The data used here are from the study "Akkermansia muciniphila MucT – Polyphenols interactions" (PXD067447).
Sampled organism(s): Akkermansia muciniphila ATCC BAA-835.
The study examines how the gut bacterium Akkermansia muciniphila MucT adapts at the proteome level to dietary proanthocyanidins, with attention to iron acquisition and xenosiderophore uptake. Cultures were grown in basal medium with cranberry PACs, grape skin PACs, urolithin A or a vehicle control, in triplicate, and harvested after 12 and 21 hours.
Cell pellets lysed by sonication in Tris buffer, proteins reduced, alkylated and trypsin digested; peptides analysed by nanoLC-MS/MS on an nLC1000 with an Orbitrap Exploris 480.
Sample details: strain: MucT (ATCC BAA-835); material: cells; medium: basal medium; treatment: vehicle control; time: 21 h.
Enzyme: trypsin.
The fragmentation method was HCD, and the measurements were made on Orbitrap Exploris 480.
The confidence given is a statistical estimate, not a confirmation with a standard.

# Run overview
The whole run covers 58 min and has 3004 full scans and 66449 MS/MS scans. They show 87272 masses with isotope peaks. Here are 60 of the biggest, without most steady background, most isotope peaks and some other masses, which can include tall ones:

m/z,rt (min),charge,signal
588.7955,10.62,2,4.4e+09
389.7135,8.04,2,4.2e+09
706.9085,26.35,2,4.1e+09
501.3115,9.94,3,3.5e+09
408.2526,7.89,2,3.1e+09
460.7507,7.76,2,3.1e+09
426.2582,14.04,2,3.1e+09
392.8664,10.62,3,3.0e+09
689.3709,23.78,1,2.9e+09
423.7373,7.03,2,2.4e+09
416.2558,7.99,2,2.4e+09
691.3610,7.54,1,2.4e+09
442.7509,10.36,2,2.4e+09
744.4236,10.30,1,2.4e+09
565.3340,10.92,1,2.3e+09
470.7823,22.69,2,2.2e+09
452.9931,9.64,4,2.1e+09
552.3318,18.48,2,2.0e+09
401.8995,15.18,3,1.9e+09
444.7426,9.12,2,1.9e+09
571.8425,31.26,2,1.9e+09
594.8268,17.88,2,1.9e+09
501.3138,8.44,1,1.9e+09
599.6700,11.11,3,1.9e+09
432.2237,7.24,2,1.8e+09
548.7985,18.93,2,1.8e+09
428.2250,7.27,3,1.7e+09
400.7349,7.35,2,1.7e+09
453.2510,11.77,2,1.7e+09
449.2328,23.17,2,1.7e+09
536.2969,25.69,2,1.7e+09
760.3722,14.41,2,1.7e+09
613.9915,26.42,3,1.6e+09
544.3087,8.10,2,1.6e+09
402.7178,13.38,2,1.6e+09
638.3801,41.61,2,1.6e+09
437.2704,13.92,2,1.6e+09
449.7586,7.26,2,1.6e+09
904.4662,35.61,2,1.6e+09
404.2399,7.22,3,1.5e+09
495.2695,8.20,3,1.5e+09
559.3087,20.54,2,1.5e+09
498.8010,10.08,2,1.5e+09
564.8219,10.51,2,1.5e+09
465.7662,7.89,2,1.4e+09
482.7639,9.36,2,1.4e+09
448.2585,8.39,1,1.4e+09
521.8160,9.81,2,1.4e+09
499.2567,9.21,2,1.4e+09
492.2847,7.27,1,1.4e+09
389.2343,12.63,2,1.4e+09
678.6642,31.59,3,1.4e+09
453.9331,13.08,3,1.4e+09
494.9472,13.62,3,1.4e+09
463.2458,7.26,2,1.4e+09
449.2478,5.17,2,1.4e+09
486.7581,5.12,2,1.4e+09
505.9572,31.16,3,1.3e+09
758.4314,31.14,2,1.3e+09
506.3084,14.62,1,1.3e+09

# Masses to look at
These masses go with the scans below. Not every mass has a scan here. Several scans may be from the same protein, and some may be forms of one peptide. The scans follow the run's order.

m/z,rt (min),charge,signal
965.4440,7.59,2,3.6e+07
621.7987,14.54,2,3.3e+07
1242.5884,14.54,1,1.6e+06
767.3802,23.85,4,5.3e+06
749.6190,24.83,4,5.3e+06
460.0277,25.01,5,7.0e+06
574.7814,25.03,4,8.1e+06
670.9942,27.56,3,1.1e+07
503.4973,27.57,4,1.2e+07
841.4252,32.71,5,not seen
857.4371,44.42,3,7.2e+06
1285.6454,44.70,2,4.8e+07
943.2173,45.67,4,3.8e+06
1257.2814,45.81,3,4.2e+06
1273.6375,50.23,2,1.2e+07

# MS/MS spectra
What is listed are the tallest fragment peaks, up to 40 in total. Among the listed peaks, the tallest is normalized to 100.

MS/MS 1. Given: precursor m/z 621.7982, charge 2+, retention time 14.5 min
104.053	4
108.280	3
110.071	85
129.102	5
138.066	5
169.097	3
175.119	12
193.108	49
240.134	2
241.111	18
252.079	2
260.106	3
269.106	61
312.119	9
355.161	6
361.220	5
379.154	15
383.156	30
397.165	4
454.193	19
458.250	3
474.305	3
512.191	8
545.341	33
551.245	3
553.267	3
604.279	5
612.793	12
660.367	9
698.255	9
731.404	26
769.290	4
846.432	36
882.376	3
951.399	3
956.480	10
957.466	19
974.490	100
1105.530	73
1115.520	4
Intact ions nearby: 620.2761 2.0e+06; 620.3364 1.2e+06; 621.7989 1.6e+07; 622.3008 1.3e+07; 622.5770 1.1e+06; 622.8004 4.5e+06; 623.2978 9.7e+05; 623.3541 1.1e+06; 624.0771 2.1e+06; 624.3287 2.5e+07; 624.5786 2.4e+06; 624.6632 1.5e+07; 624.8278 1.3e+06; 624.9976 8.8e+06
Plausible peptides:
#1 HMQDADALSVR | 99%
Peak annotations:
104.053	4	imm. M
108.280	3	?
110.071	85	imm. H
129.102	5	?
138.066	5	?
169.097	3	?
175.119	12	y1
193.108	49	?
240.134	2	?
241.111	18	a2
252.079	2	?
260.106	3	internal MQ
269.106	61	b2
312.119	9	?
355.161	6	?
361.220	5	y3
379.154	15	b3-H2O
383.156	30	?
397.165	4	b3
454.193	19	?
458.250	3	?
474.305	3	y4
512.191	8	b4
545.341	33	y5
551.245	3	?
553.267	3	y10 2+
604.279	5	?
612.793	12	precursor-H2O 2+
660.367	9	y6
698.255	9	b6
731.404	26	y7
769.290	4	b7
846.432	36	y8
882.376	3	b8
951.399	3	b9-H2O
956.480	10	y9-H2O
957.466	19	y9-NH3
974.490	100	y9
1105.530	73	y10
1115.520	4	?

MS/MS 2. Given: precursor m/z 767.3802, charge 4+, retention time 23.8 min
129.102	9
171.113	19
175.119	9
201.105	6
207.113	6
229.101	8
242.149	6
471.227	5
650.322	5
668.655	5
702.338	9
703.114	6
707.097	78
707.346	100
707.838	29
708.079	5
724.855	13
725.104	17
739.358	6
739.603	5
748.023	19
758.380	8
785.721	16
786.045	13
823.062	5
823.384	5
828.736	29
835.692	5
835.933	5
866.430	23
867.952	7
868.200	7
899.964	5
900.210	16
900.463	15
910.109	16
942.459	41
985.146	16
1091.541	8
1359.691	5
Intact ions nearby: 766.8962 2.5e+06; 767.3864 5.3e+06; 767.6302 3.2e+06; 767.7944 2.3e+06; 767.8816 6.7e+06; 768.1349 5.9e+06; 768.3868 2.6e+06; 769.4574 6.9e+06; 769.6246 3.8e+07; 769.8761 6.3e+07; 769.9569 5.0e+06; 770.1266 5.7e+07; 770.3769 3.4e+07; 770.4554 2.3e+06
Plausible peptides:
#1 LGAPMIELHTGC(+71.04)FANHSGRERTEELAR | 25%
#2 none of these | 75%
Peak annotations:
129.102	9	?
171.113	19	b2
175.119	9	y1
201.105	6	?
207.113	6	?
229.101	8	?
242.149	6	b3
471.227	5	internal PMIE
650.322	5	?
668.655	5	y17 3+
702.338	9	y18 3+
703.114	6	?
707.097	78	y24 4+
707.346	100	y24 4+ iso1
707.838	29	?
708.079	5	?
724.855	13	y25 4+
725.104	17	y25 4+ iso1
739.358	6	?
739.603	5	?
748.023	19	y19 3+
758.380	8	?
785.721	16	y20 3+
786.045	13	?
823.062	5	?
823.384	5	?
828.736	29	y21 3+
835.692	5	?
835.933	5	?
866.430	23	y22 3+
867.952	7	?
868.200	7	?
899.964	5	?
900.210	16	?
900.463	15	?
910.109	16	y23 3+
942.459	41	y24 3+
985.146	16	y26 3+
1091.541	8	?
1359.691	5	?

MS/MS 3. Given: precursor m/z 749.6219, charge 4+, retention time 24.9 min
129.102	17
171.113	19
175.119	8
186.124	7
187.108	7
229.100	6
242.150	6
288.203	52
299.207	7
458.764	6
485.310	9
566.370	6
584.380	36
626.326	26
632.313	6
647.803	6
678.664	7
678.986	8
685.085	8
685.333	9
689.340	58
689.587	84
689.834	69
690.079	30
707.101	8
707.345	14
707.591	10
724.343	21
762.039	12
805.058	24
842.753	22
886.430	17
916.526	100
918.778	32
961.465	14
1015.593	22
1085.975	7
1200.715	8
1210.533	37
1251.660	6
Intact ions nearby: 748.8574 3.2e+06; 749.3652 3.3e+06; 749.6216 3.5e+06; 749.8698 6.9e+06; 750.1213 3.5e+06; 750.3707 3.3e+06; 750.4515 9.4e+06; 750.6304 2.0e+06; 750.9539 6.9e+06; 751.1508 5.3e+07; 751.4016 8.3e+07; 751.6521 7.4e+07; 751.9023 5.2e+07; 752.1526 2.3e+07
Plausible peptides:
#1 LGAPMIELHTGCFANHSGRERTEELAR | 90%
Peak annotations:
129.102	17	?
171.113	19	b2
175.119	8	y1
186.124	7	?
187.108	7	?
229.100	6	?
242.150	6	b3
288.203	52	?
299.207	7	?
458.764	6	?
485.310	9	?
566.370	6	?
584.380	36	?
626.326	26	?
632.313	6	?
647.803	6	?
678.664	7	y18 3+
678.986	8	?
685.085	8	?
685.333	9	?
689.340	58	y24 4+
689.587	84	y24 4+ iso1
689.834	69	y24 4+ iso2
690.079	30	y24 4+ iso3
707.101	8	?
707.345	14	?
707.591	10	?
724.343	21	y19 3+
762.039	12	y20 3+
805.058	24	y21 3+
842.753	22	y22 3+
886.430	17	y23 3+
916.526	100	?
918.778	32	y24 3+
961.465	14	y26 3+
1015.593	22	?
1085.975	7	?
1200.715	8	?
1210.533	37	?
1251.660	6	?
Looks chimeric with: SVIGKVPPGTIIYR (2+, m/z 750.45): 187.108 b2, 485.310 b5, 584.380 b6, 916.526 y8, 1015.593 y9, 1200.715 y11

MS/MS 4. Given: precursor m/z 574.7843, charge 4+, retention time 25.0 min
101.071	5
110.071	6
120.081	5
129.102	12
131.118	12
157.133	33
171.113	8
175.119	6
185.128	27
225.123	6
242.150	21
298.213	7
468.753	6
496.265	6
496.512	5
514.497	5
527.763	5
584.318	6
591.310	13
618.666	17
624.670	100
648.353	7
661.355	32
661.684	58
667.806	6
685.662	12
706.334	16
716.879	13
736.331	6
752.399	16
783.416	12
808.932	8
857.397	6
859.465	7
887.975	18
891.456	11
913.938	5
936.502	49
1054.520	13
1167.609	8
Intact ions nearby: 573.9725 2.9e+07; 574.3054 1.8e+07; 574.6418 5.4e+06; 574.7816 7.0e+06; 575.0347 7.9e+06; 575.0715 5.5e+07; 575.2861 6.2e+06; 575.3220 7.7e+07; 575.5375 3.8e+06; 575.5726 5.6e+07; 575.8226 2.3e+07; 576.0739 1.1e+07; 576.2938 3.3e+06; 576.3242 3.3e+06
Compared with scan 3, this peptide measures about 699.35 Da lighter. The peaks in common include scan 3's b2, b3 and y1. Shifted by that mass, divided by the ion's charge: scan 3's y24 3+ to 685.662 (y18 3+ here), y24 4+ to 514.497 (y18 4+ here).
Plausible peptides:
#1 LGAPMIELHTGCFANHSGRER | 90%
Peak annotations:
101.071	5	?
110.071	6	imm. H
120.081	5	imm. F
129.102	12	?
131.118	12	?
157.133	33	?
171.113	8	b2
175.119	6	y1
185.128	27	?
225.123	6	?
242.150	21	b3
298.213	7	?
468.753	6	?
496.265	6	?
496.512	5	?
514.497	5	y18 4+
527.763	5	?
584.318	6	?
591.310	13	?
618.666	17	?
624.670	100	?
648.353	7	?
661.355	32	?
661.684	58	?
667.806	6	y12 2+
685.662	12	y18 3+
706.334	16	?
716.879	13	?
736.331	6	y13 2+
752.399	16	?
783.416	12	?
808.932	8	?
857.397	6	y15 2+
859.465	7	?
887.975	18	?
891.456	11	?
913.938	5	y16 2+
936.502	49	?
1054.520	13	?
1167.609	8	?
Looks chimeric with: ALIQPGTLAHKLYGKDSVTER (4+, m/z 575.07): 185.128 b2, 298.213 b3, 591.310 y5, 706.334 y6, 891.456 y8, 1054.520 y9

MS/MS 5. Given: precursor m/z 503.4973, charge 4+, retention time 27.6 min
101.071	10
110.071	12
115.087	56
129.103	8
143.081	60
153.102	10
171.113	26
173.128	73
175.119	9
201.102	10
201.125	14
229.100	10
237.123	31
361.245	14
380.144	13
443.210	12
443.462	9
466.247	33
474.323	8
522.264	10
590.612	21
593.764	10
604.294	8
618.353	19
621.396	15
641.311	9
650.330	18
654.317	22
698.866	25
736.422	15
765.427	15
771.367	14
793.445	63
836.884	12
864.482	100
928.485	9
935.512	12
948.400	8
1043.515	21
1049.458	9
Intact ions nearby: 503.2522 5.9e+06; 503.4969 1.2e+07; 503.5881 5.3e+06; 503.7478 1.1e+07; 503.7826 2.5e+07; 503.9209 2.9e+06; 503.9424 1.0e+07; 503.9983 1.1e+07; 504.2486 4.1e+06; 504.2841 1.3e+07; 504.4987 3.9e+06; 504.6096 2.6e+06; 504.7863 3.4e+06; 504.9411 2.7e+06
Relative to scan 4, the neutral mass is about 285.15 Da lighter. Shared peaks include that scan's b2 and y1. Shifted by that mass, divided by the ion's charge: scan 4's y13 2+ to 593.764 (y11 2+ here), y16 2+ to 771.367 (y14 2+ here), y18 3+ to 590.612 (y16 3+ here), y18 4+ to 443.210 (y16 4+ here).
Plausible peptides:
#1 LGAPMIELHTGCFANHSGR | 99%
Peak annotations:
101.071	10	?
110.071	12	imm. H
115.087	56	?
129.103	8	?
143.081	60	?
153.102	10	b2-H2O
171.113	26	b2
173.128	73	?
175.119	9	y1
201.102	10	?
201.125	14	?
229.100	10	?
237.123	31	?
361.245	14	?
380.144	13	?
443.210	12	y16 4+
443.462	9	y16 4+ iso1
466.247	33	?
474.323	8	?
522.264	10	?
590.612	21	y16 3+
593.764	10	y11 2+
604.294	8	?
618.353	19	?
621.396	15	?
641.311	9	y6
650.330	18	?
654.317	22	?
698.866	25	?
736.422	15	?
765.427	15	?
771.367	14	y14 2+
793.445	63	?
836.884	12	y15 2+
864.482	100	?
928.485	9	?
935.512	12	?
948.400	8	?
1043.515	21	?
1049.458	9	y10
Looks chimeric with: AAAGDFITLK (2+, m/z 503.78): 143.081 b2, 361.245 y3, 621.396 y5, 736.422 y6, 793.445 y7, 864.482 y8

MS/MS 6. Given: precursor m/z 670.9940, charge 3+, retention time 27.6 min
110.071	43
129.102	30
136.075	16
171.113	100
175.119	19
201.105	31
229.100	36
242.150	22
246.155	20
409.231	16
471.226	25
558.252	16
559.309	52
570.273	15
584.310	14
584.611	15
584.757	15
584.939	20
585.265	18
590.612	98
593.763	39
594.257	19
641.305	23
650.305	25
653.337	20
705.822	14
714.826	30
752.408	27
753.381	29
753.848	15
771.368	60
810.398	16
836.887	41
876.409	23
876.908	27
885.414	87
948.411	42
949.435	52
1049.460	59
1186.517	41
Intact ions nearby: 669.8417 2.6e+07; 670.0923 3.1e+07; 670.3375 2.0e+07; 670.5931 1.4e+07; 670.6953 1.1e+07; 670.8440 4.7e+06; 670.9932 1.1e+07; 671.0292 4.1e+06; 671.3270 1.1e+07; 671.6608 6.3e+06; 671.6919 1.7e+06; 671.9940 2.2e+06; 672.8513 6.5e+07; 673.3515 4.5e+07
The same neutral mass as scan 5, at another charge and at about the same time. Recurring here: that scan's b2, y1, y6, y10, y11 2+, y14 2+, y15 2+ and y16 3+.
Plausible peptides:
#1 LGAPMIELHTGCFANHSGR | 99%
Peak annotations:
110.071	43	imm. H
129.102	30	?
136.075	16	?
171.113	100	b2
175.119	19	y1
201.105	31	internal PM-CO
229.100	36	internal PM
242.150	22	b3
246.155	20	?
409.231	16	?
471.226	25	internal PMIE
558.252	16	?
559.309	52	?
570.273	15	y5
584.310	14	internal PMIEL
584.611	15	?
584.757	15	y11-H2O 2+
584.939	20	?
585.265	18	?
590.612	98	y16 3+
593.763	39	y11 2+
594.257	19	?
641.305	23	y6
650.305	25	y12 2+
653.337	20	?
705.822	14	y13-H2O 2+
714.826	30	y13 2+
752.408	27	?
753.381	29	?
753.848	15	?
771.368	60	y14 2+
810.398	16	?
836.887	41	y15 2+
876.409	23	y16-H2O 2+
876.908	27	y16-NH3 2+
885.414	87	y16 2+
948.411	42	y9
949.435	52	y18 2+
1049.460	59	y10
1186.517	41	y11

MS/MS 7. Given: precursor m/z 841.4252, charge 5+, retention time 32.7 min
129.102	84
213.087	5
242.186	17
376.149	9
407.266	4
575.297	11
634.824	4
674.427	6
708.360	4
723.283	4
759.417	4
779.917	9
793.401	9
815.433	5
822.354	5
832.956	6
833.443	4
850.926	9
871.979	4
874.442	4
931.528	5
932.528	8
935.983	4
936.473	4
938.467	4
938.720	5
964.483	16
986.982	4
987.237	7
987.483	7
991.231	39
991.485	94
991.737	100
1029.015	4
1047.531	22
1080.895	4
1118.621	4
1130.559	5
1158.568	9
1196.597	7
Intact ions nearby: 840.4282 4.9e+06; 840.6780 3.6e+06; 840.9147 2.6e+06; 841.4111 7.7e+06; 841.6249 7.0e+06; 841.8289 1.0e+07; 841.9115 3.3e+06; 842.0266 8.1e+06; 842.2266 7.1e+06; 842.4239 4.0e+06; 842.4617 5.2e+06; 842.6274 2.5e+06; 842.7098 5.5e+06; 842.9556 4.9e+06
Plausible peptides:
#1 LKPDYICMVPEKREEITTEGGLDAVFHEKDLAPTMAR | 90%
Peak annotations:
129.102	84	?
213.087	5	?
242.186	17	b2
376.149	9	internal PDY
407.266	4	?
575.297	11	y5
634.824	4	y11 2+
674.427	6	?
708.360	4	y12 2+
723.283	4	internal PDYICM
759.417	4	y7
779.917	9	?
793.401	9	y14 2+
815.433	5	?
822.354	5	?
832.956	6	?
833.443	4	?
850.926	9	y15 2+
871.979	4	?
874.442	4	y8
931.528	5	?
932.528	8	?
935.983	4	y17 2+
936.473	4	?
938.467	4	?
938.720	5	?
964.483	16	y18 2+
986.982	4	?
987.237	7	?
987.483	7	?
991.231	39	?
991.485	94	?
991.737	100	?
1029.015	4	y19 2+
1047.531	22	y28 3+
1080.895	4	?
1118.621	4	?
1130.559	5	?
1158.568	9	y31 3+
1196.597	7	?

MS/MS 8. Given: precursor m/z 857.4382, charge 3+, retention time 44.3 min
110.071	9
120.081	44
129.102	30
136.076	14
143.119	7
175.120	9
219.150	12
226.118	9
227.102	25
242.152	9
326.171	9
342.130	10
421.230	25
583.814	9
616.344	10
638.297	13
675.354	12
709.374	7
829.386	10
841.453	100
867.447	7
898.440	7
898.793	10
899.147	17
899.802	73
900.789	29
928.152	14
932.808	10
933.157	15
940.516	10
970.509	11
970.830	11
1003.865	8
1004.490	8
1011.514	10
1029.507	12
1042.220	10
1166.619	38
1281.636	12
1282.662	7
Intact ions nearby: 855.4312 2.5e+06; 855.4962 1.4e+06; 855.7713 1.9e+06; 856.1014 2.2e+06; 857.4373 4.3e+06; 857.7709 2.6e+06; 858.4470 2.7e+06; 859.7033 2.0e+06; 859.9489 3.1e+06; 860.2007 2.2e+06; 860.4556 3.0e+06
Plausible peptides:
#1 MADNGIQVSLFIDPEVPQVEAAAR | 90%
Peak annotations:
110.071	9	?
120.081	44	imm. F
129.102	30	?
136.076	14	?
143.119	7	?
175.120	9	y1
219.150	12	?
226.118	9	internal PQ
227.102	25	internal PE
242.152	9	internal IQ
326.171	9	internal IDP
342.130	10	internal DPE
421.230	25	y8 2+
583.814	9	y11 2+
616.344	10	y6
638.297	13	?
675.354	12	?
709.374	7	?
829.386	10	b8
841.453	100	y8
867.447	7	?
898.440	7	?
898.793	10	?
899.147	17	?
899.802	73	?
900.789	29	?
928.152	14	?
932.808	10	?
933.157	15	?
940.516	10	y9
970.509	11	?
970.830	11	?
1003.865	8	?
1004.490	8	?
1011.514	10	?
1029.507	12	b10
1042.220	10	?
1166.619	38	y11
1281.636	12	y12
1282.662	7	?

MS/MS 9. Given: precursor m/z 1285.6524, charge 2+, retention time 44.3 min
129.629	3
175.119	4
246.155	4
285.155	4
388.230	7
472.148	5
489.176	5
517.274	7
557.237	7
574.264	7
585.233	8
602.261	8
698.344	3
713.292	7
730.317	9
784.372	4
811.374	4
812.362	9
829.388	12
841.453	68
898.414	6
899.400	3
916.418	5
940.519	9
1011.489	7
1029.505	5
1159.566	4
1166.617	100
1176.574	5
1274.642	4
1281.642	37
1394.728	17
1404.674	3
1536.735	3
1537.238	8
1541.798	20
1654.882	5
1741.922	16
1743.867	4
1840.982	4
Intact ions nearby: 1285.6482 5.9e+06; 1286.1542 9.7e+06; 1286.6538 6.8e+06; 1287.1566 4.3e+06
Same neutral mass as scan 8, at another charge and at about the same time. The peaks in common include that scan's b8, b10, y1, y8, y9, y11 and y12.
Plausible peptides:
#1 MADNGIQVSLFIDPEVPQVEAAAR | 99%
Peak annotations:
129.629	3	?
175.119	4	y1
246.155	4	y2
285.155	4	internal NGI
388.230	7	y4
472.148	5	b5-NH3
489.176	5	b5
517.274	7	y5
557.237	7	?
574.264	7	a6
585.233	8	b6-NH3
602.261	8	b6
698.344	3	?
713.292	7	b7-NH3
730.317	9	b7
784.372	4	?
811.374	4	b8-H2O
812.362	9	b8-NH3
829.388	12	b8
841.453	68	y8
898.414	6	b9-H2O
899.400	3	b9-NH3
916.418	5	b9
940.519	9	y9
1011.489	7	b10-H2O
1029.505	5	b10
1159.566	4	?
1166.617	100	y11
1176.574	5	b11
1274.642	4	?
1281.642	37	y12
1394.728	17	y13
1404.674	3	b13
1536.735	3	?
1537.238	8	?
1541.798	20	y14
1654.882	5	y15
1741.922	16	y16
1743.867	4	?
1840.982	4	y17

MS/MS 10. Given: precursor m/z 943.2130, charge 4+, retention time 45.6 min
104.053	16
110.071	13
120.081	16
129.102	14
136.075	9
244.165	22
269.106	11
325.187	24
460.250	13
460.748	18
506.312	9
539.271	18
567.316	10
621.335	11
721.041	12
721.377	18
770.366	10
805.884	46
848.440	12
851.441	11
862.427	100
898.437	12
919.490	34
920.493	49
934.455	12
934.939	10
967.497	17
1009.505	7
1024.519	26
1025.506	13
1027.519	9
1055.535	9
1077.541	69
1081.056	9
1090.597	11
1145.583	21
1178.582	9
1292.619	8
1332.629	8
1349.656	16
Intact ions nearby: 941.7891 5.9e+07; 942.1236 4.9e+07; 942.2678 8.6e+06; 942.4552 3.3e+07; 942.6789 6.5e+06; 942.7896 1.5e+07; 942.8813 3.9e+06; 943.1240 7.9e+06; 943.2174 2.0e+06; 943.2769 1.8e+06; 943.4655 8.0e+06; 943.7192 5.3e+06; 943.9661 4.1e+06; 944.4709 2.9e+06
Plausible peptides:
#1 HMQDADALSVRESVALPLNLEMGNTPEMVDFALR | 90%
Peak annotations:
104.053	16	imm. M
110.071	13	imm. H
120.081	16	imm. F
129.102	14	?
136.075	9	?
244.165	22	?
269.106	11	b2
325.187	24	internal PLN
460.250	13	?
460.748	18	?
506.312	9	y4
539.271	18	y9 2+
567.316	10	internal PLNLE
621.335	11	y5
721.041	12	b20 3+
721.377	18	b20 3+ iso1
770.366	10	b14 2+
805.884	46	b15 2+
848.440	12	?
851.441	11	y7
862.427	100	b16 2+
898.437	12	b25 3+
919.490	34	?
920.493	49	?
934.455	12	?
934.939	10	?
967.497	17	b18 2+
1009.505	7	?
1024.519	26	b19 2+
1025.506	13	?
1027.519	9	?
1055.535	9	?
1077.541	69	y9
1081.056	9	b20 2+
1090.597	11	?
1145.583	21	b21 2+
1178.582	9	y10
1292.619	8	y11
1332.629	8	y12-NH3
1349.656	16	y12

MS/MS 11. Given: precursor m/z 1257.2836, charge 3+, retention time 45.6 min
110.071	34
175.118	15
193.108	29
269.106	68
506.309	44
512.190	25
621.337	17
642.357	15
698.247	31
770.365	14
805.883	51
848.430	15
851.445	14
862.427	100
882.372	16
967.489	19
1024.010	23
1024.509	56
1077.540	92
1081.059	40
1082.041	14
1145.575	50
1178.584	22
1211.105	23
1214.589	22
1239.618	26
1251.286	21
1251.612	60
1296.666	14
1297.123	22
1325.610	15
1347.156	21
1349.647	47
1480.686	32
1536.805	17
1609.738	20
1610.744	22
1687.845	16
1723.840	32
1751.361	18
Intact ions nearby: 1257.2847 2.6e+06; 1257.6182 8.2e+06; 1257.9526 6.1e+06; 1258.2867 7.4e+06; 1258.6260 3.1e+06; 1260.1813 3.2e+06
Same neutral mass as scan 10, at another charge and at about the same time. Recurring here: scan 10's b20 2+, b21 2+, y4, y5, y7, y9, y10 and y12.
Plausible peptides:
#1 HMQDADALSVRESVALPLNLEMGNTPEMVDFALR | 99%
Peak annotations:
110.071	34	imm. H
175.118	15	y1
193.108	29	?
269.106	68	b2
506.309	44	y4
512.190	25	b4
621.337	17	y5
642.357	15	?
698.247	31	b6
770.365	14	b14 2+
805.883	51	b15 2+
848.430	15	?
851.445	14	y7
862.427	100	b16 2+
882.372	16	b8
967.489	19	b18 2+
1024.010	23	y18 2+
1024.509	56	b19 2+
1077.540	92	y9
1081.059	40	b20 2+
1082.041	14	?
1145.575	50	b21 2+
1178.584	22	y10
1211.105	23	b22 2+
1214.589	22	?
1239.618	26	b23 2+
1251.286	21	precursor-H2O 3+
1251.612	60	precursor-NH3 3+
1296.666	14	?
1297.123	22	?
1325.610	15	?
1347.156	21	b25 2+
1349.647	47	y12
1480.686	32	y13
1536.805	17	y28 2+
1609.738	20	y14
1610.744	22	b15
1687.845	16	?
1723.840	32	b16
1751.361	18	y32 2+

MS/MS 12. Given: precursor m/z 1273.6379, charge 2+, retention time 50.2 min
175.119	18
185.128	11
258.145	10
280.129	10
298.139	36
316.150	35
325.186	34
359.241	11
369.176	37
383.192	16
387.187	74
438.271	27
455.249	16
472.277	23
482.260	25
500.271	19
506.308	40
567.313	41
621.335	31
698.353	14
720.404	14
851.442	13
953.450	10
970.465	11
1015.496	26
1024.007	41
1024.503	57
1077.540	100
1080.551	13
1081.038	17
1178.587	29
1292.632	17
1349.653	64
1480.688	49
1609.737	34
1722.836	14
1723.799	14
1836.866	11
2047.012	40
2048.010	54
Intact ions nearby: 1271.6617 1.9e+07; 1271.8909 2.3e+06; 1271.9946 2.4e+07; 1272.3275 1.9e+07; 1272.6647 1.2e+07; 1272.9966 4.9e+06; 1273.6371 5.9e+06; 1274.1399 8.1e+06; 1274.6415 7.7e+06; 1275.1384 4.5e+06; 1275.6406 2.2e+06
Against scan 10, this peptide measures about 1223.56 Da lighter. The peaks in common include that scan's y4, y5, y7, y9, y10, y11 and y12.
Plausible peptides:
#1 ESVALPLNLEMGNTPEMVDFALR | 99%
Peak annotations:
175.119	18	y1
185.128	11	internal AL
258.145	10	internal SVA
280.129	10	?
298.139	36	b3-H2O
316.150	35	b3
325.186	34	internal PLN
359.241	11	y3
369.176	37	b4-H2O
383.192	16	?
387.187	74	b4
438.271	27	internal LPLN
455.249	16	?
472.277	23	a5
482.260	25	b5-H2O
500.271	19	b5
506.308	40	y4
567.313	41	internal PLNLE
621.335	31	y5
698.353	14	internal PLNLEM
720.404	14	y6
851.442	13	y7
953.450	10	?
970.465	11	?
1015.496	26	y18-NH3 2+
1024.007	41	y18 2+
1024.503	57	y18 2+ iso1
1077.540	100	y9
1080.551	13	y19 2+
1081.038	17	?
1178.587	29	y10
1292.632	17	y11
1349.653	64	y12
1480.688	49	y13
1609.737	34	y14
1722.836	14	?
1723.799	14	?
1836.866	11	y16
2047.012	40	y18
2048.010	54	y18 iso1

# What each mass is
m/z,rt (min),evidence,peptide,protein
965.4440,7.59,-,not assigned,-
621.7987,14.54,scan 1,HMQDADALSVR,pdxJ
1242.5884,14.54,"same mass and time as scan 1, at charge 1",HMQDADALSVR,pdxJ
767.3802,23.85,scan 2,LGAPMIELHTGC(+71.04)FANHSGRERTEELAR (only a guess),"pdxJ, if the peptide is right"
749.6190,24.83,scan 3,LGAPMIELHTGCFANHSGRERTEELAR,pdxJ
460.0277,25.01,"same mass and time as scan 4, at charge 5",LGAPMIELHTGCFANHSGRER,pdxJ
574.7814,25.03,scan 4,LGAPMIELHTGCFANHSGRER,pdxJ
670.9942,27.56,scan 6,LGAPMIELHTGCFANHSGR,pdxJ
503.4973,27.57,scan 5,LGAPMIELHTGCFANHSGR,pdxJ
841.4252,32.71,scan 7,LKPDYICMVPEKREEITTEGGLDAVFHEKDLAPTMAR,pdxJ
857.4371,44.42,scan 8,MADNGIQVSLFIDPEVPQVEAAAR,pdxJ
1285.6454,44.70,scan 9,MADNGIQVSLFIDPEVPQVEAAAR,pdxJ
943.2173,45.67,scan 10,HMQDADALSVRESVALPLNLEMGNTPEMVDFALR,pdxJ
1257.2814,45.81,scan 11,HMQDADALSVRESVALPLNLEMGNTPEMVDFALR,pdxJ
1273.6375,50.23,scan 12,ESVALPLNLEMGNTPEMVDFALR,pdxJ

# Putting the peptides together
- Scans 1, 3, 4, 5, 6, 7, 8, 9, 10, 11 and 12: 8 peptides of Pyridoxine 5'-phosphate synthase (pdxJ, B2URE7). These scans cover residues 56-177 of its 246 residues. Scan 2 may belong here too.